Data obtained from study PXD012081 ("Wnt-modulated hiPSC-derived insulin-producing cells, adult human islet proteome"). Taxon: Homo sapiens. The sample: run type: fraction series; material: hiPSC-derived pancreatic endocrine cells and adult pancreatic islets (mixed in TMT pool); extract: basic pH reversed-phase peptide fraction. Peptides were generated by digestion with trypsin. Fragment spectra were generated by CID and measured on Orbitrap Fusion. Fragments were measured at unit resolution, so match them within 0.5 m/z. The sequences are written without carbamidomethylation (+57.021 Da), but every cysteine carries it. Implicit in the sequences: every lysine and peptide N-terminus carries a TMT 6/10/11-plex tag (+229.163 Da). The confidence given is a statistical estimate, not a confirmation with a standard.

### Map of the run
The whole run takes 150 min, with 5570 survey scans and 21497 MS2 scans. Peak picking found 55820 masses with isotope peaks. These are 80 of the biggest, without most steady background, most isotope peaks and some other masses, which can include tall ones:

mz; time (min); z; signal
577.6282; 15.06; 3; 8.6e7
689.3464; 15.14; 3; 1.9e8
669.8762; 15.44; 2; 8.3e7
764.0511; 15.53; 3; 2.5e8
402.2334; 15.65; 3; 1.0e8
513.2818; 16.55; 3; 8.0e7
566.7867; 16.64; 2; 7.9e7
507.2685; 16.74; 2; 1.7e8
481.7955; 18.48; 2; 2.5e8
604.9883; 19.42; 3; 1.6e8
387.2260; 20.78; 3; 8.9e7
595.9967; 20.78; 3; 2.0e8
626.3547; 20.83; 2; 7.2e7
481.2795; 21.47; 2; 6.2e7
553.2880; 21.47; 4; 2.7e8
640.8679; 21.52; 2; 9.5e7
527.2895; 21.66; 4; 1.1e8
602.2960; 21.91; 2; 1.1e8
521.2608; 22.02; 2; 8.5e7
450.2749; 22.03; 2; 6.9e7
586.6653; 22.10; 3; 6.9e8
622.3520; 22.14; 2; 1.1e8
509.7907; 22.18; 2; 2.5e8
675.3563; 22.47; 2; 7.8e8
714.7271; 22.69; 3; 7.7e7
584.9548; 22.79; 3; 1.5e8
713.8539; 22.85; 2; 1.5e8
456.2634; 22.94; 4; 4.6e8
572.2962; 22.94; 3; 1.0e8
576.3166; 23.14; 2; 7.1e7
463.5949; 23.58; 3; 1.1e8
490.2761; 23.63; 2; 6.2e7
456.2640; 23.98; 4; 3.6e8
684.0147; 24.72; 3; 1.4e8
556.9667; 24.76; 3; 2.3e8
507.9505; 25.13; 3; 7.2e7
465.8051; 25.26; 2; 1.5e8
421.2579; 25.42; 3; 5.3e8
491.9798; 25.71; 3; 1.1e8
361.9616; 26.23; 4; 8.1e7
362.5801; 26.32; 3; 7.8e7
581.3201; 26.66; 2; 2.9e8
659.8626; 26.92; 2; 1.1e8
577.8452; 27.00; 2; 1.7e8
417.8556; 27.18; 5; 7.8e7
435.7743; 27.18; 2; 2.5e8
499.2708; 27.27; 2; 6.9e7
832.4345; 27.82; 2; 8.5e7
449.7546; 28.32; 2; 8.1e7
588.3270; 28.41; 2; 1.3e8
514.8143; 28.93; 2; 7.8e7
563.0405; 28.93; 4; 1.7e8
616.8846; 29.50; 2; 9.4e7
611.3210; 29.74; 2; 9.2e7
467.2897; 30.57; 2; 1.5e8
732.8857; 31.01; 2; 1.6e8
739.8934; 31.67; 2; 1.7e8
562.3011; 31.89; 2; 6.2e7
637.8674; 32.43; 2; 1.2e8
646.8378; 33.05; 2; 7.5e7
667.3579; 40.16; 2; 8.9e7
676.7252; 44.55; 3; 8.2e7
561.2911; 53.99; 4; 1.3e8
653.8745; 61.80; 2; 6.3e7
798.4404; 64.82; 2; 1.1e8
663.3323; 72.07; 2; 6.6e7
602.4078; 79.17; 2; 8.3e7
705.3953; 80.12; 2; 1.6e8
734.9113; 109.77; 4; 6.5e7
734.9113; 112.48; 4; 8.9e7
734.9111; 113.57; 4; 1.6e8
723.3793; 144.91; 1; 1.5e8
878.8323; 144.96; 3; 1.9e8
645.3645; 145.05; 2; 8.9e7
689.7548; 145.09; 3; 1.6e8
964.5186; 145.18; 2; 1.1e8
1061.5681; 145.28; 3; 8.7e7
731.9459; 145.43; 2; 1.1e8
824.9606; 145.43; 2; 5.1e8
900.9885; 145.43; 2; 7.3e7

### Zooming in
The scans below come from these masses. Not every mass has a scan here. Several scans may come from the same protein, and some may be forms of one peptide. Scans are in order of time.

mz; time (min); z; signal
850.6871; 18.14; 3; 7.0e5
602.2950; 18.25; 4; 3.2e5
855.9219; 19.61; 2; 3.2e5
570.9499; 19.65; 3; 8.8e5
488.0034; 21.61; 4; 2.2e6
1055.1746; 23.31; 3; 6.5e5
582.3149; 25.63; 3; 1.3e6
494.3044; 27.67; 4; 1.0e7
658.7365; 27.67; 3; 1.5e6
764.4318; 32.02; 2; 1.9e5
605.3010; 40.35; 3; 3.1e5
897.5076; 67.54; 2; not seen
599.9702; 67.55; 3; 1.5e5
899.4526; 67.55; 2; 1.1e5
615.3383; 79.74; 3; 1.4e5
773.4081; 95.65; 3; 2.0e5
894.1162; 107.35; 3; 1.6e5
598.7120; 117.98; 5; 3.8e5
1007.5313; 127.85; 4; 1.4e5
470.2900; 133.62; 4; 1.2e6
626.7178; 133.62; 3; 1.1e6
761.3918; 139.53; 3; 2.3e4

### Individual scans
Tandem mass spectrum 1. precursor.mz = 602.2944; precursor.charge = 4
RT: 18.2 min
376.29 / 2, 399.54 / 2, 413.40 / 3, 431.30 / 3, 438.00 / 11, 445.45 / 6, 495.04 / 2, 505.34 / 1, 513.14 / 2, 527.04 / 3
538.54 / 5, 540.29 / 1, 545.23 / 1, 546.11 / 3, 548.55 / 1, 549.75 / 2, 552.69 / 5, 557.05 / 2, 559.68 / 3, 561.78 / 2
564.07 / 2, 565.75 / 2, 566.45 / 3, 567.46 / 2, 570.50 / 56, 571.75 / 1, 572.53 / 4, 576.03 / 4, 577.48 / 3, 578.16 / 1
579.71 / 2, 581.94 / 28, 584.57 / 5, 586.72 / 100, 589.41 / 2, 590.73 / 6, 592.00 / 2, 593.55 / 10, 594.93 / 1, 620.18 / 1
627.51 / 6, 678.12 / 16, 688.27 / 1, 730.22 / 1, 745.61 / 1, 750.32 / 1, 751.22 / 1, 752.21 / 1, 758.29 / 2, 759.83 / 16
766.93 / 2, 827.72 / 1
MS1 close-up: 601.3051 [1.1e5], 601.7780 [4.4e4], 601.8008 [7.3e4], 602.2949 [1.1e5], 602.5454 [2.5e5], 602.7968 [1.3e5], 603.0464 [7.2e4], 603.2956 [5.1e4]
Candidate peptides:
1. M(ox)M(ox)NGGHYTYSENRVEK, 98%
Protein: Parkinson disease protein 7 (PARK7, Q99497)
Peaks accounted for:
438.00  y5++
577.48  b8++
627.51  y8++
678.12  y9++
759.83  y10++
766.93  b11++

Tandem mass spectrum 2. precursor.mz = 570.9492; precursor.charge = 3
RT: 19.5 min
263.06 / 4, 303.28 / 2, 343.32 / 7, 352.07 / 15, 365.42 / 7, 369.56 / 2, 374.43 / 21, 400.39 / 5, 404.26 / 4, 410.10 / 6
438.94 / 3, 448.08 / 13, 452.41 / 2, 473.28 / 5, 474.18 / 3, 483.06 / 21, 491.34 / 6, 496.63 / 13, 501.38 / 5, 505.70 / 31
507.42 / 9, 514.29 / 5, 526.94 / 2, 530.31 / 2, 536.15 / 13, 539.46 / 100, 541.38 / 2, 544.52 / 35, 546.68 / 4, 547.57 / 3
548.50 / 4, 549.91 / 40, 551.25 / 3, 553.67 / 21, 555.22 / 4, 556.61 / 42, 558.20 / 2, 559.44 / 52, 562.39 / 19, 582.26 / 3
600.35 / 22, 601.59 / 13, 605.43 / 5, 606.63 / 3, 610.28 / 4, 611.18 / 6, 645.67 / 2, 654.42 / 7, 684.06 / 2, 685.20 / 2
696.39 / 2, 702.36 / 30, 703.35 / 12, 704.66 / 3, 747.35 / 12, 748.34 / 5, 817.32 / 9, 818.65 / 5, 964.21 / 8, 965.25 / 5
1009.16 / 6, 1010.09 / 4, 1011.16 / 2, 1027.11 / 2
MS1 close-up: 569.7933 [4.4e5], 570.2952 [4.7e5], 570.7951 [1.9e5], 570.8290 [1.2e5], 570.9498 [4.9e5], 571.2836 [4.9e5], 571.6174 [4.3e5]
Candidate peptides:
1. AVTVM(ox)M(ox)DPNSTQR, 99%
Protein: Exportin-5 (XPO5, Q9HAV4)
Peaks accounted for:
352.07  y6++
374.43  b5++
404.26  y3
448.08  b6++
483.06  y8++
491.34  y4
496.63  b7-H2O++ or b7-NH3++
501.38  b3
505.70  b7++
553.67  b8++
556.61  y9++
600.35  b4
702.36  y6
703.35  y6 isotope
747.35  b5
748.34  b5 isotope
817.32  y7

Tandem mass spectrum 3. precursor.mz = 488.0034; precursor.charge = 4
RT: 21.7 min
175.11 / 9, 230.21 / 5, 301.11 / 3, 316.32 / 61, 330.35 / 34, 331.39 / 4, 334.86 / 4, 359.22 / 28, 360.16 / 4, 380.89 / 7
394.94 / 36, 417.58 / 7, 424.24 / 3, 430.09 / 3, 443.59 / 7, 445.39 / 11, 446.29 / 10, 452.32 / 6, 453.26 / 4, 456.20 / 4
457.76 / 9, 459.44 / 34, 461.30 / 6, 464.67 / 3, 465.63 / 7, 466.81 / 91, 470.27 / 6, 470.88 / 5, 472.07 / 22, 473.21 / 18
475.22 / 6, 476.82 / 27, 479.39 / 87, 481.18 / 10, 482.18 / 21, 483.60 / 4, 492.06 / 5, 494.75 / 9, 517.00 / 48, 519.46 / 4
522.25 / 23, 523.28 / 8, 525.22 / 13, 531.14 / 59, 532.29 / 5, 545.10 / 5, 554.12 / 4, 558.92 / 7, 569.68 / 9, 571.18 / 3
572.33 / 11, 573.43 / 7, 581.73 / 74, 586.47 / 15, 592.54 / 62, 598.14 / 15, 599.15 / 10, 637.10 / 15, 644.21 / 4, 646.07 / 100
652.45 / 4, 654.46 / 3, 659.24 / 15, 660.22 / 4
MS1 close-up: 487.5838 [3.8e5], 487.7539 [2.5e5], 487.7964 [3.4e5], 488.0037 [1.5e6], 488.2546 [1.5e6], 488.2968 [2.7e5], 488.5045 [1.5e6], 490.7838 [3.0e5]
Candidate peptides:
1. EYHEEAQKWDR, 99%
Protein: Semaphorin-4C (SEMA4C, Q9C0C4)
Peaks accounted for:
175.11  y1
330.35  b3++
359.22  b1
360.16  b1 isotope
394.94  b4++
459.44  b5++
476.82  y9+++
481.18  y5++
494.75  b6++
517.00  y6++
522.25  b2
523.28  b2 isotope
531.14  y10+++
581.73  y7++
592.54  b10+++
646.07  y8++
659.24  b3
660.22  b3 isotope

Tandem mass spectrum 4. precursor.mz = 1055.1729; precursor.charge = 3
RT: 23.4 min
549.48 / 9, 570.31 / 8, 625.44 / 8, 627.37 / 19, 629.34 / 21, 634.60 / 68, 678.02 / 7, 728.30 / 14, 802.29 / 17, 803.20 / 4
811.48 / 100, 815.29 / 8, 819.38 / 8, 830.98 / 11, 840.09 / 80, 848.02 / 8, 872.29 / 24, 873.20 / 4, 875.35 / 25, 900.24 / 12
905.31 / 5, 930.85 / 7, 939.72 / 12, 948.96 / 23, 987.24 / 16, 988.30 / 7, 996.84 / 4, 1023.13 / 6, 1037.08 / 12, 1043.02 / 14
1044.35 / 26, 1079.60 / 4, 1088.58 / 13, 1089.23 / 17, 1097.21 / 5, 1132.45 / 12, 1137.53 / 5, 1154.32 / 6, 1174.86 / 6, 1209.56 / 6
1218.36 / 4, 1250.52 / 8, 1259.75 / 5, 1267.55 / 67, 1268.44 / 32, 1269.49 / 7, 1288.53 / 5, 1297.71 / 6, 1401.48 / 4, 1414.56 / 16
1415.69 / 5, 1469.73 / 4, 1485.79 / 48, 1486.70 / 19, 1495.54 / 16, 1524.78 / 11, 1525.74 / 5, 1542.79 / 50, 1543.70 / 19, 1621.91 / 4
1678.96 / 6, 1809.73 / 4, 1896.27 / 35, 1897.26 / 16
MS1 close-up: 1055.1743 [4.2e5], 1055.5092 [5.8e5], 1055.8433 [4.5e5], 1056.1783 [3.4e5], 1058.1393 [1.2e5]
Candidate peptides:
1. GPTGSP(ox)GTSGP(ox)P(ox)GSAGPP(ox)GSP(ox)GPQGSTGPQGIR, 70%
Protein: Collagen alpha-2(V) chain (COL5A2, P05997), if the peptide is right
Peaks accounted for:
549.48  y11++
570.31  y5
627.37  y6
629.34  b5
634.60  y13++
678.02  y14++
728.30  y7
802.29  y17-H2O++
811.48  y17++
815.29  y8
830.98  y18-H2O++
840.09  y18++
872.29  y9
873.20  y9 isotope
875.35  y19++
900.24  b8
905.31  b19++
948.96  b20++
987.24  b9
988.30  b9 isotope
1044.35  b10
1079.60  y11-H2O
1089.23  y24++
1132.45  y25++
1154.32  y12
1209.56  b26-H2O++
1218.36  b26++
1250.52  y13-NH3
1267.55  y13
1268.44  y13 isotope
1288.53  b28-H2O++
1297.71  b28++
1414.56  b14
1415.69  b14 isotope
1485.79  b15
1486.70  b15 isotope
1495.54  b32++
1524.78  y16
1525.74  y16 isotope
1542.79  b16
1543.70  b16 isotope
1678.96  y18
1809.73  b19

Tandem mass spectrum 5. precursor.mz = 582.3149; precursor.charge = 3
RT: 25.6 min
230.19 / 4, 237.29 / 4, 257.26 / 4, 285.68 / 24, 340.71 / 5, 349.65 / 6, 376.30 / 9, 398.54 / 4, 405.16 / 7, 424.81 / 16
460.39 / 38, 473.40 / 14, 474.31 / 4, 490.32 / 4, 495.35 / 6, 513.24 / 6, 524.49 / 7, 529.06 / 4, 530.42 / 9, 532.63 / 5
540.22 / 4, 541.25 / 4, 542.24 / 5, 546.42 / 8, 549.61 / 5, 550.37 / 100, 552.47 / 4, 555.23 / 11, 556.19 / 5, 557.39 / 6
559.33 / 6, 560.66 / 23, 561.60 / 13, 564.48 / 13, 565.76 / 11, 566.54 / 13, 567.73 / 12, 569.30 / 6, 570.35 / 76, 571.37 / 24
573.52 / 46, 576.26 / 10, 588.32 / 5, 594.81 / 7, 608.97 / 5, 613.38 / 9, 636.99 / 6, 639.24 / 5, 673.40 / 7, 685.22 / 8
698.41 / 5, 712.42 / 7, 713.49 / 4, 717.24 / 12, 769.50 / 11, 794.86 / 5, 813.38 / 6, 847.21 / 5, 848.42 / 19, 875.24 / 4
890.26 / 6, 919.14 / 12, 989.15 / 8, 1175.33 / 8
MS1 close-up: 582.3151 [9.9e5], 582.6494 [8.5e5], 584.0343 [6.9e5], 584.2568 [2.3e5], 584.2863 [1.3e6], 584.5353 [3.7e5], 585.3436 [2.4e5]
Candidate peptides:
1. TEEQMAQQPPK, 99%
Protein: GRAM domain-containing protein 4 (GRAMD4, Q6IC98)
Peaks accounted for:
237.29  y2++
285.68  y3++
376.30  y1
424.81  b5++
460.39  b6++ or b2
473.40  y2
474.31  y2 isotope
524.49  b7++
552.47  y3-H2O
570.35  y3
571.37  y3 isotope
588.32  b8++
636.99  b9++
698.41  y4
717.24  b4
848.42  b5

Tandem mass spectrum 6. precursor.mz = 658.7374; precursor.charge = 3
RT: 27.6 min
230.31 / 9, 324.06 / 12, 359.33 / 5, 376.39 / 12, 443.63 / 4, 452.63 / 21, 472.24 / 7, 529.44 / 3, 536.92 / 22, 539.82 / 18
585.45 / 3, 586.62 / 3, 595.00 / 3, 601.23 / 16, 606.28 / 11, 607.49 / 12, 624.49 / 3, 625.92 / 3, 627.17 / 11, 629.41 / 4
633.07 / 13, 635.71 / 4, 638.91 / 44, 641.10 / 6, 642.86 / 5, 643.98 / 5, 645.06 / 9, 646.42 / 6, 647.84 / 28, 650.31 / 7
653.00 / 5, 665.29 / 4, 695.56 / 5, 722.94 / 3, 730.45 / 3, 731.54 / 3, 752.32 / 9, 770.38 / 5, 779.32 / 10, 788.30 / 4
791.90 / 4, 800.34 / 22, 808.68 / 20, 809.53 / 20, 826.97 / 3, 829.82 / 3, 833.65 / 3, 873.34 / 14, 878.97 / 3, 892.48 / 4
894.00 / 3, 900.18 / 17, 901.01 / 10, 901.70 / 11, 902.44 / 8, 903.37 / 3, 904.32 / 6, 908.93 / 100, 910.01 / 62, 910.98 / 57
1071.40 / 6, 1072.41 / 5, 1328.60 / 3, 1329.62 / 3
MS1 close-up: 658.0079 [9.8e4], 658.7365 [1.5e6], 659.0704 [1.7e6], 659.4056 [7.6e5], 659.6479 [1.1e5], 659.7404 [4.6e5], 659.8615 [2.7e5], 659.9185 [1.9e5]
Candidate peptides:
1. EILKEQENRK, 99%
Protein: Parkinson disease protein 7 (PARK7, Q99497)
Peaks accounted for:
324.06  y3++
376.39  y1
452.63  y5++
472.24  b2
585.45  b3
629.41  y3-NH3
646.42  y3
695.56  y7++
752.32  y8++
800.34  b9++
808.68  y9++
1328.60  b7

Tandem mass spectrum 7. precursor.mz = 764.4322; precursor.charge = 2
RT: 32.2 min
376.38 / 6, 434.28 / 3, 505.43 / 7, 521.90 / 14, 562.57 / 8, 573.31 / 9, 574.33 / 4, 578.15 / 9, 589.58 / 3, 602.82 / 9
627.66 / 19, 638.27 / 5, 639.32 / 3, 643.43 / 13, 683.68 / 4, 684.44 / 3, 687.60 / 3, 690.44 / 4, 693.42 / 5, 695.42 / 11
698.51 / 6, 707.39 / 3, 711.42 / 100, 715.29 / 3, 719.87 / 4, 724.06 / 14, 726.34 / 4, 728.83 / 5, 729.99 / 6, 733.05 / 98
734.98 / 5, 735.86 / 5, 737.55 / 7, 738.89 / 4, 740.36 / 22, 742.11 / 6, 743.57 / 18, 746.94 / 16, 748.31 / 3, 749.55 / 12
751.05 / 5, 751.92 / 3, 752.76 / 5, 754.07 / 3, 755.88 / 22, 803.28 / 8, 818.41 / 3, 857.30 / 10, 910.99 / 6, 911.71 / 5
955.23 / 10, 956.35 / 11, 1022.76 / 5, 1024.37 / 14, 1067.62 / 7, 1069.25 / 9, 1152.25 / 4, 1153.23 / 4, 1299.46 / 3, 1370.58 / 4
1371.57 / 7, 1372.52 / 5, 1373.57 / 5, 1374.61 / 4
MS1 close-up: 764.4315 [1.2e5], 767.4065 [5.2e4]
Candidate peptides:
1. GGTQPGYVYK, 85%
Protein: Rho guanine nucleotide exchange factor 25 (ARHGEF25, Q86VW2)
Peaks accounted for:
376.38  y1
573.31  b4
638.27  y3

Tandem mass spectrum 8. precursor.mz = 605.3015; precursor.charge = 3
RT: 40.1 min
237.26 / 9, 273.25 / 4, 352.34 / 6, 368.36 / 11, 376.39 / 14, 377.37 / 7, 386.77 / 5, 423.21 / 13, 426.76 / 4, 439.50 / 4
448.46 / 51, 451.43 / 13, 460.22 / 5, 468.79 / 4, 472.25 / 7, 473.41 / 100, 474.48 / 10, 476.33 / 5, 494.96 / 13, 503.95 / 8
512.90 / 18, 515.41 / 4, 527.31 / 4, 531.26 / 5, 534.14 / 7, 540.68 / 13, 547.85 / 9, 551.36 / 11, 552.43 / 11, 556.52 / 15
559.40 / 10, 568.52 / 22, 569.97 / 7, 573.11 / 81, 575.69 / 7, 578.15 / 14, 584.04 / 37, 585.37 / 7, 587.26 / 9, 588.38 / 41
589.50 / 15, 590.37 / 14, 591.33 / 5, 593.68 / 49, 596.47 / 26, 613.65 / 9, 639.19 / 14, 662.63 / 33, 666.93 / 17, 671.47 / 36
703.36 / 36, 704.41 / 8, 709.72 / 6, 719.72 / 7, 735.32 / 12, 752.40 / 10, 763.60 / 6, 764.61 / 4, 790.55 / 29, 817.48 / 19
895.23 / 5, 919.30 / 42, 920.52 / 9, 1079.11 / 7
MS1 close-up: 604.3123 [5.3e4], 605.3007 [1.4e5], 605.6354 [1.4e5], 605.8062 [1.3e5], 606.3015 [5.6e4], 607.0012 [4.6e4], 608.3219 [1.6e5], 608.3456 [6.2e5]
Candidate peptides:
1. M(ox)VNLSECM(ox)DPK, 99%
Protein: Ubiquitin-like modifier-activating enzyme ATG7 (ATG7, O95352)
Peaks accounted for:
237.26  y2++
368.36  y4++
376.39  y1
386.77  b5-H2O++
448.46  y5++ or a2
451.43  b6-H2O++
460.22  b6++
473.41  y2
474.48  y2 isotope
476.33  b2
503.95  y6-H2O++
512.90  y6++
531.26  b7-H2O++
540.68  b7++
556.52  y7++
588.38  y3
589.50  y3 isotope
613.65  b8++
662.63  b9-H2O++
671.47  b9++
703.36  b4
704.41  b4 isotope
735.32  y4
790.55  b5
919.30  b6

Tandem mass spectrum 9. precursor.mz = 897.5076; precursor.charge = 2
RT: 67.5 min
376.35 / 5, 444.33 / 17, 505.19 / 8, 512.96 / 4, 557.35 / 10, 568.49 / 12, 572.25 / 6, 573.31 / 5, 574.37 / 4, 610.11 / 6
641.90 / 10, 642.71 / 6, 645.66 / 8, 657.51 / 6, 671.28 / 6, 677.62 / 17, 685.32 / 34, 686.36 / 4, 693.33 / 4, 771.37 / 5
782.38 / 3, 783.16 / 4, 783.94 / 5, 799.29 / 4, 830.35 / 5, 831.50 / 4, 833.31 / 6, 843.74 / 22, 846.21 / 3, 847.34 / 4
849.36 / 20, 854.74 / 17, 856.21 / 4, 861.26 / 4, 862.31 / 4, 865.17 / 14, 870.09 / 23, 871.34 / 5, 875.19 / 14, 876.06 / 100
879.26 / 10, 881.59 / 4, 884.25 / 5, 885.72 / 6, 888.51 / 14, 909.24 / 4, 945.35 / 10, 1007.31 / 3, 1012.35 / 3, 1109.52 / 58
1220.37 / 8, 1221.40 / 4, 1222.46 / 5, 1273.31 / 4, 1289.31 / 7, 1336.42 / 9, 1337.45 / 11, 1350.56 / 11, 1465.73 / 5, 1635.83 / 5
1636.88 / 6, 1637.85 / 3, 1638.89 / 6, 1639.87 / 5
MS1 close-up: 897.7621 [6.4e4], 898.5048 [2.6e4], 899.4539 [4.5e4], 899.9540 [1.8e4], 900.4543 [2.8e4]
Candidate peptides:
1. VDLQPYPTSSTK, 99%
Protein: Angiogenic factor with G patch and FHA domains 1 (AGGF1, Q8N302)
Peaks accounted for:
376.35  y1
444.33  b2
557.35  b3
685.32  b4
686.36  b4 isotope
782.38  b5
849.36  y6
888.51  p-H2O++
945.35  b6
1012.35  y7
1109.52  y8
1350.56  y10
1465.73  y11

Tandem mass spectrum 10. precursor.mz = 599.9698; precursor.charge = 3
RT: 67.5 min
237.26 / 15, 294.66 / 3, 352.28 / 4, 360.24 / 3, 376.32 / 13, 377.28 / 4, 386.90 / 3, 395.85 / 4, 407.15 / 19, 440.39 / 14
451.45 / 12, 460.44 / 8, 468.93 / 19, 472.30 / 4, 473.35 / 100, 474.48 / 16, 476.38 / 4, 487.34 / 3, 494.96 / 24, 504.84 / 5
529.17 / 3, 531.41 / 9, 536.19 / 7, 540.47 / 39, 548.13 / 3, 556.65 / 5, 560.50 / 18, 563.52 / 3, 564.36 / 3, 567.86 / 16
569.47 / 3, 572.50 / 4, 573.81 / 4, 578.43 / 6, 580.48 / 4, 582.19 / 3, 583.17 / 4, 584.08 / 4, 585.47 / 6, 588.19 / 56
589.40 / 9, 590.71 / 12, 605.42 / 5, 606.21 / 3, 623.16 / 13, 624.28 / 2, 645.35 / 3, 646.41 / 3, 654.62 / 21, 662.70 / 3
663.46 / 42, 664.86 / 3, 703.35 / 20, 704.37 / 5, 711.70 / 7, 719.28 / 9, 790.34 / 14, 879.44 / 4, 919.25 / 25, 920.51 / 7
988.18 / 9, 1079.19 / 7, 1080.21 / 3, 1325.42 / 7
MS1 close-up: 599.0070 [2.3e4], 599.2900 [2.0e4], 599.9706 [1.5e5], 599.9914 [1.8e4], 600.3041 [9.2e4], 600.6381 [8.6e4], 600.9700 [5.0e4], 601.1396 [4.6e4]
Relative to scan 8, this peptide measures about 16.00 Da lighter. The peaks in common include that scan's b5, b6, b6++, b7++, y1, y2, y2++ and y3. Moved by the same mass, divided by the ion's charge: scan 8's b9++ to 663.46, y4 to 719.28, y4++ to 360.24, y6++ to 504.84, y7++ to 548.13.
Candidate peptides:
1. M(ox)VNLSECMDPK, 99%
Protein: Ubiquitin-like modifier-activating enzyme ATG7 (ATG7, O95352)
Peaks accounted for:
237.26  y2++
294.66  y3++
360.24  y4++
376.32  y1
395.85  b5++
440.39  y5++
451.45  b6-H2O++
460.44  b6++
473.35  y2
474.48  y2 isotope
476.38  b2
504.84  y6++
531.41  b7-H2O++
540.47  b7++
548.13  y7++
588.19  y3
654.62  b9-H2O++ or b9-NH3++
663.46  b9++
703.35  b4
704.37  b4 isotope
719.28  y4
790.34  b5
879.44  y5
919.25  b6
1325.42  b9

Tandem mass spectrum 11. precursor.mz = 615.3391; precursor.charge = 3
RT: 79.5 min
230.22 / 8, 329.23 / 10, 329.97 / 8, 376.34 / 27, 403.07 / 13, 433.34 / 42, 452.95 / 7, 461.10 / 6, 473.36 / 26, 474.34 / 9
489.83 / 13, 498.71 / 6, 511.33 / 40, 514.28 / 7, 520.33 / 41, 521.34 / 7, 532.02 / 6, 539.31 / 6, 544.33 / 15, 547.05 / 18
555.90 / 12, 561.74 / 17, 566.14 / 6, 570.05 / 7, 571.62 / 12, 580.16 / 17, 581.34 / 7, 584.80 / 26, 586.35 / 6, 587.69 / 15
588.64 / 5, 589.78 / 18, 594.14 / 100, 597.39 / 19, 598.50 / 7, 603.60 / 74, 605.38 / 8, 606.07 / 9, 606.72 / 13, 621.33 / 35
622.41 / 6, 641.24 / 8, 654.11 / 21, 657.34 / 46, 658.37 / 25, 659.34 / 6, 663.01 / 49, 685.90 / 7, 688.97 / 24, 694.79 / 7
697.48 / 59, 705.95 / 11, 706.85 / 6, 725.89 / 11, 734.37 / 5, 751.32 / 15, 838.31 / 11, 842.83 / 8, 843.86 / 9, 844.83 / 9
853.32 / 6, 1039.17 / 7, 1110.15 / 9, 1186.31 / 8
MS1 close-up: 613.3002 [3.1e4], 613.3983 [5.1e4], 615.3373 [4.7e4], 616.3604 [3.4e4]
Candidate peptides:
1. NM(ox)LFSGTNITSGK, 99%
Protein: Sarcoplasmic/endoplasmic reticulum calcium ATPase 3 (ATP2A3, Q93084)
Peaks accounted for:
376.34  y1
433.34  y2
489.83  b7-H2O++
498.71  b7++
520.33  y3
521.34  y3 isotope
547.05  b8-H2O++ or y9++
555.90  b8++
586.35  b3-H2O
603.60  b9-H2O++
621.33  y4
622.41  y4 isotope
654.11  b10-H2O++
663.01  b10++
697.48  b11-H2O++
725.89  b12-H2O++
751.32  b4 or y12++
838.31  b5

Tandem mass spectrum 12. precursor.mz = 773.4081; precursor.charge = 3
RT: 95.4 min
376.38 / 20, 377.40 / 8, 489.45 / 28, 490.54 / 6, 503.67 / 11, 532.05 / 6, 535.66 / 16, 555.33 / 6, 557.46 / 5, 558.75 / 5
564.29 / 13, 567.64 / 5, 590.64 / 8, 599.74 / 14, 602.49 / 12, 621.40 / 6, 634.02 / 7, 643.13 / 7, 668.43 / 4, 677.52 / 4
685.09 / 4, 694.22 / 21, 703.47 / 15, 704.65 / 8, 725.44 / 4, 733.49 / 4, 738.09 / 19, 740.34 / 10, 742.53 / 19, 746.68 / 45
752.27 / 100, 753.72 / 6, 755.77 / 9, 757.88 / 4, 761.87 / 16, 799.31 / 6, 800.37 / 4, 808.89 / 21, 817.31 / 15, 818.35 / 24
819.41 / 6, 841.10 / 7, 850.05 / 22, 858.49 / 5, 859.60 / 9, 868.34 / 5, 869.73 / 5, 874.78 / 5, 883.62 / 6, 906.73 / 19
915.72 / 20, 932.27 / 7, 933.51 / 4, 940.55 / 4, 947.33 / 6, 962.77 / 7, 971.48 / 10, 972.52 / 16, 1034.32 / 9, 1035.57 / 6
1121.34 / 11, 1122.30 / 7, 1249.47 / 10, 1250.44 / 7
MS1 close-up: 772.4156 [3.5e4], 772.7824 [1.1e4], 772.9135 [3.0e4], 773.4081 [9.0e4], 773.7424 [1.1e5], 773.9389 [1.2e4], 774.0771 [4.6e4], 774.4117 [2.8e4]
Candidate peptides:
1. M(ox)PFPVN(deam)HGASSEDTLLK, 90%
Protein: Ubiquitin carboxyl-terminal hydrolase isozyme L1 (UCHL1, P09936)
Peaks accounted for:
376.38  y1
377.40  y1 isotope
489.45  y2
490.54  y2 isotope
535.66  b7++
599.74  b9++
602.49  y3
621.40  b3
694.22  y11++
703.47  y4
704.65  y4 isotope
817.31  b5
818.35  y5
819.41  y5 isotope
915.72  b15++
932.27  b6
971.48  y16++
1034.32  y7
1121.34  y8
1122.30  y8 isotope
1249.47  y10
1250.44  y10 isotope

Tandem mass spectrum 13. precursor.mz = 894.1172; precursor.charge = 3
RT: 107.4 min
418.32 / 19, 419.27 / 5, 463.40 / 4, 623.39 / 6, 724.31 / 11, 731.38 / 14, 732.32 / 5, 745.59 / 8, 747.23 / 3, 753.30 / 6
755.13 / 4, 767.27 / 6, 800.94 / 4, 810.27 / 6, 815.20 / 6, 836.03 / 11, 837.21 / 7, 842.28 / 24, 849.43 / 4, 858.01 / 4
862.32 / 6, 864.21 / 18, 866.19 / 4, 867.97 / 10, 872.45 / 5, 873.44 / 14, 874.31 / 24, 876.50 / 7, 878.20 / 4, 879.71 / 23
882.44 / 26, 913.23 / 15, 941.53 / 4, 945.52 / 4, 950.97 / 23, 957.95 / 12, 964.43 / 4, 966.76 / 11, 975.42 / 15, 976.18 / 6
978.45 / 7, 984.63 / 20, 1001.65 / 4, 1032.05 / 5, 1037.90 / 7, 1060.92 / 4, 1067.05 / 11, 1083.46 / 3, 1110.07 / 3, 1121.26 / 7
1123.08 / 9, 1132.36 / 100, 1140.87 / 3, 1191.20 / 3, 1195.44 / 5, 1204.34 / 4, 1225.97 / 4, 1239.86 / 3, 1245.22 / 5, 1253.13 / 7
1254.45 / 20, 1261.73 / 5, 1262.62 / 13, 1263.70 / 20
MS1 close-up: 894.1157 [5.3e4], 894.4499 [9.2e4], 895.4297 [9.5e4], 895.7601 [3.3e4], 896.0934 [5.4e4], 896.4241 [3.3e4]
Candidate peptides: no confident match

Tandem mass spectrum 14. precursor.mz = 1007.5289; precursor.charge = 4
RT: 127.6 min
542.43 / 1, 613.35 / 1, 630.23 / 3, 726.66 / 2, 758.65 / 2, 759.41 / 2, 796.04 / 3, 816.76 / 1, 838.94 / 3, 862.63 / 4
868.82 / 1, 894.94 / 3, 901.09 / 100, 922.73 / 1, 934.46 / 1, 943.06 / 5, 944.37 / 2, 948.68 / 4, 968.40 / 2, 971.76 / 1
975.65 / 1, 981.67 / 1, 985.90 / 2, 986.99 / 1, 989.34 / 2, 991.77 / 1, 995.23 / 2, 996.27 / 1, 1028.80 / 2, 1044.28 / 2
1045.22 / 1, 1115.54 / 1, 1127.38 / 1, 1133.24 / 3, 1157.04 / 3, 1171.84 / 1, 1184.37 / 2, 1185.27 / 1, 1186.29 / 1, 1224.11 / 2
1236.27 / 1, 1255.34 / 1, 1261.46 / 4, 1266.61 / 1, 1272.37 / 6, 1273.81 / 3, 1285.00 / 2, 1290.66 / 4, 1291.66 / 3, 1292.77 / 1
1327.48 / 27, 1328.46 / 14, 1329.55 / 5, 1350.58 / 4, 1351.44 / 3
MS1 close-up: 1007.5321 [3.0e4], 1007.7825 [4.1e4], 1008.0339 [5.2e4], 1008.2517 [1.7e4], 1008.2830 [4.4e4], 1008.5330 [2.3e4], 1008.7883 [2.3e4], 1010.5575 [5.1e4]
Candidate peptides:
1. QLAALTLEDEEEVKKEADPGETPSEAPSEAR, 99%
Protein: 1-phosphatidylinositol 4,5-bisphosphate phosphodiesterase beta-1 (PLCB1, Q9NQ66)
Peaks accounted for:
630.23  y6
901.09  b18+++
1044.28  y10
1045.22  y10 isotope
1327.48  y13
1328.46  y13 isotope
1350.58  b18++

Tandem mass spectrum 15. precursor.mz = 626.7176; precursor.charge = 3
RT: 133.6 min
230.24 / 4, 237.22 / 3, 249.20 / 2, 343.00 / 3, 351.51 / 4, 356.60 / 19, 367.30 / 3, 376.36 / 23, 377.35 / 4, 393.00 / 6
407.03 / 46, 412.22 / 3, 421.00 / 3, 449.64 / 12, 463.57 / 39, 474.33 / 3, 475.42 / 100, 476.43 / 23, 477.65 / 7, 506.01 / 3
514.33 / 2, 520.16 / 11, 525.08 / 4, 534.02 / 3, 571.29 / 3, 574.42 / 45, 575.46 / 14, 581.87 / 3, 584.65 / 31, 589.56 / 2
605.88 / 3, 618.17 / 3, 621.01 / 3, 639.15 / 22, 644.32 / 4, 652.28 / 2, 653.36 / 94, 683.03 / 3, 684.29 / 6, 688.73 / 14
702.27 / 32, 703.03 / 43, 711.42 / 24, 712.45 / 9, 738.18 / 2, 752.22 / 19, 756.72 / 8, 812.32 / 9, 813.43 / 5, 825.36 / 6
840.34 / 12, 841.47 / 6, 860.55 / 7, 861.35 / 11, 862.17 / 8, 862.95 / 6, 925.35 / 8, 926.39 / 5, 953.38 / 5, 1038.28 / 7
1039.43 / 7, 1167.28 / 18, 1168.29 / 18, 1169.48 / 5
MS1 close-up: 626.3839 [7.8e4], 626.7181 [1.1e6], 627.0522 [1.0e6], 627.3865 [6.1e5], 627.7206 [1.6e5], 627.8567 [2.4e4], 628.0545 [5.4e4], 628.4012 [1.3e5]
Candidate peptides:
1. HFGLQILEHVVK, 99%
Protein: Exportin-5 (XPO5, Q9HAV4)
Peaks accounted for:
356.60  y7+++ or y4++
367.30  b1
376.36  y1
377.35  y1 isotope
407.03  b5++
463.57  b6++
475.42  y2
476.43  y2 isotope
514.33  b2
520.16  b7++
534.02  y7++
571.29  b3
574.42  y3
575.46  y3 isotope
584.65  b8++
653.36  b9++
683.03  y10++
684.29  b4
702.27  b10++
711.42  y4
712.45  y4 isotope
752.22  b11++
756.72  y11++
812.32  b5
813.43  b5 isotope
840.34  y5
841.47  y5 isotope
925.35  b6
926.39  b6 isotope
953.38  y6

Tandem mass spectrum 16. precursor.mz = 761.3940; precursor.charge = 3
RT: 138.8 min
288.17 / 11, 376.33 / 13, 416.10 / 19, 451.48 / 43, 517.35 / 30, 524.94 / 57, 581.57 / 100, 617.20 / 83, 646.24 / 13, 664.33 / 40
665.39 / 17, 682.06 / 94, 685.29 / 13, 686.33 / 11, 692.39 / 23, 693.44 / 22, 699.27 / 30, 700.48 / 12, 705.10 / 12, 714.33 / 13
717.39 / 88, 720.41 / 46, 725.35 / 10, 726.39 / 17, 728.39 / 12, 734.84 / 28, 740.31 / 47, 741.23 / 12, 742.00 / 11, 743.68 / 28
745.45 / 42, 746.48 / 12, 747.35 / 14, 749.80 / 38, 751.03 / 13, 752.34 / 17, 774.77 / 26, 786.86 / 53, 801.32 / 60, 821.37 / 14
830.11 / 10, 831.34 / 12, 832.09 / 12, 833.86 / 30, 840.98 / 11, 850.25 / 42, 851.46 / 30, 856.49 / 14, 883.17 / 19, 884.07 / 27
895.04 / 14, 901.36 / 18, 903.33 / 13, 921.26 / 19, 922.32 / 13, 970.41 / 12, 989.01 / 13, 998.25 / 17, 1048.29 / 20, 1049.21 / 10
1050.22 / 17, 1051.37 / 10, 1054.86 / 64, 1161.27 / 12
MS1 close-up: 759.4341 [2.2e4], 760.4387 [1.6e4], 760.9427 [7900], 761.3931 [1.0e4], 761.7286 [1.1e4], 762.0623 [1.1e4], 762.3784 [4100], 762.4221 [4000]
Candidate peptides:
1. NDATAQAFLAEASVM(ox)TQLR, 99%
Protein: Tyrosine-protein kinase CSK (CSK, P41240)
Peaks accounted for:
288.17  y2
517.35  y4
581.57  b9++
617.20  b10++
646.24  y5-H2O
664.33  y5
665.39  y5 isotope
685.29  b5-NH3
850.25  y7
901.36  b7
970.41  y18++
989.01  b17-H2O++
998.25  b17++
1054.86  b18++

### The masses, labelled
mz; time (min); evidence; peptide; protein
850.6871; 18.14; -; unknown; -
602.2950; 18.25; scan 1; M(ox)M(ox)NGGHYTYSENRVEK; PARK7
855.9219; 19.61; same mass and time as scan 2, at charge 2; AVTVM(ox)M(ox)DPNSTQR; XPO5
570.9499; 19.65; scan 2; AVTVM(ox)M(ox)DPNSTQR; XPO5
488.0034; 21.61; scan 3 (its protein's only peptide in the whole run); EYHEEAQKWDR; SEMA4C (rests on one peptide)
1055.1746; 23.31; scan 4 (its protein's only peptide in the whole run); GPTGSP(ox)GTSGP(ox)P(ox)GSAGPP(ox)GSP(ox)GPQGSTGPQGIR (uncertain); COL5A2, if the peptide is right (rests on one peptide)
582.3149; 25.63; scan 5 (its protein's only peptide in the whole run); TEEQMAQQPPK; GRAMD4 (rests on one peptide)
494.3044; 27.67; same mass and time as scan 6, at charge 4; EILKEQENRK; PARK7
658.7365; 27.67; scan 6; EILKEQENRK; PARK7
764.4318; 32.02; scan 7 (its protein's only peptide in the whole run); GGTQPGYVYK; ARHGEF25 (rests on one peptide)
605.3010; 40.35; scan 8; M(ox)VNLSECM(ox)DPK; ATG7
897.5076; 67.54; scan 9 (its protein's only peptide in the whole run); VDLQPYPTSSTK; AGGF1 (rests on one peptide)
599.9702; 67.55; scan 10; M(ox)VNLSECMDPK; ATG7
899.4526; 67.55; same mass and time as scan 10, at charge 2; M(ox)VNLSECMDPK; ATG7
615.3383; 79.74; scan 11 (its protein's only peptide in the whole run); NM(ox)LFSGTNITSGK; ATP2A3 (rests on one peptide)
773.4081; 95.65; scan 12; M(ox)PFPVN(deam)HGASSEDTLLK; UCHL1
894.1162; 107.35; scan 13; unknown; -
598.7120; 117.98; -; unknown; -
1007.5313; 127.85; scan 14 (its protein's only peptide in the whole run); QLAALTLEDEEEVKKEADPGETPSEAPSEAR; PLCB1 (rests on one peptide)
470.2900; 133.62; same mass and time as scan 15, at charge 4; HFGLQILEHVVK; XPO5
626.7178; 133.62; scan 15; HFGLQILEHVVK; XPO5
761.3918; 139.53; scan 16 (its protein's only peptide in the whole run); NDATAQAFLAEASVM(ox)TQLR; CSK (rests on one peptide)

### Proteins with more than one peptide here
- Scans 1 and 6: 2 peptides of Parkinson disease protein 7 (PARK7, Q99497). These scans cover residues 90-99 and 133-148 of its 189 residues.
- Scans 2 and 15: 2 peptides of Exportin-5 (XPO5, Q9HAV4). These scans cover residues 16-28 and 65-76 of its 1204 residues.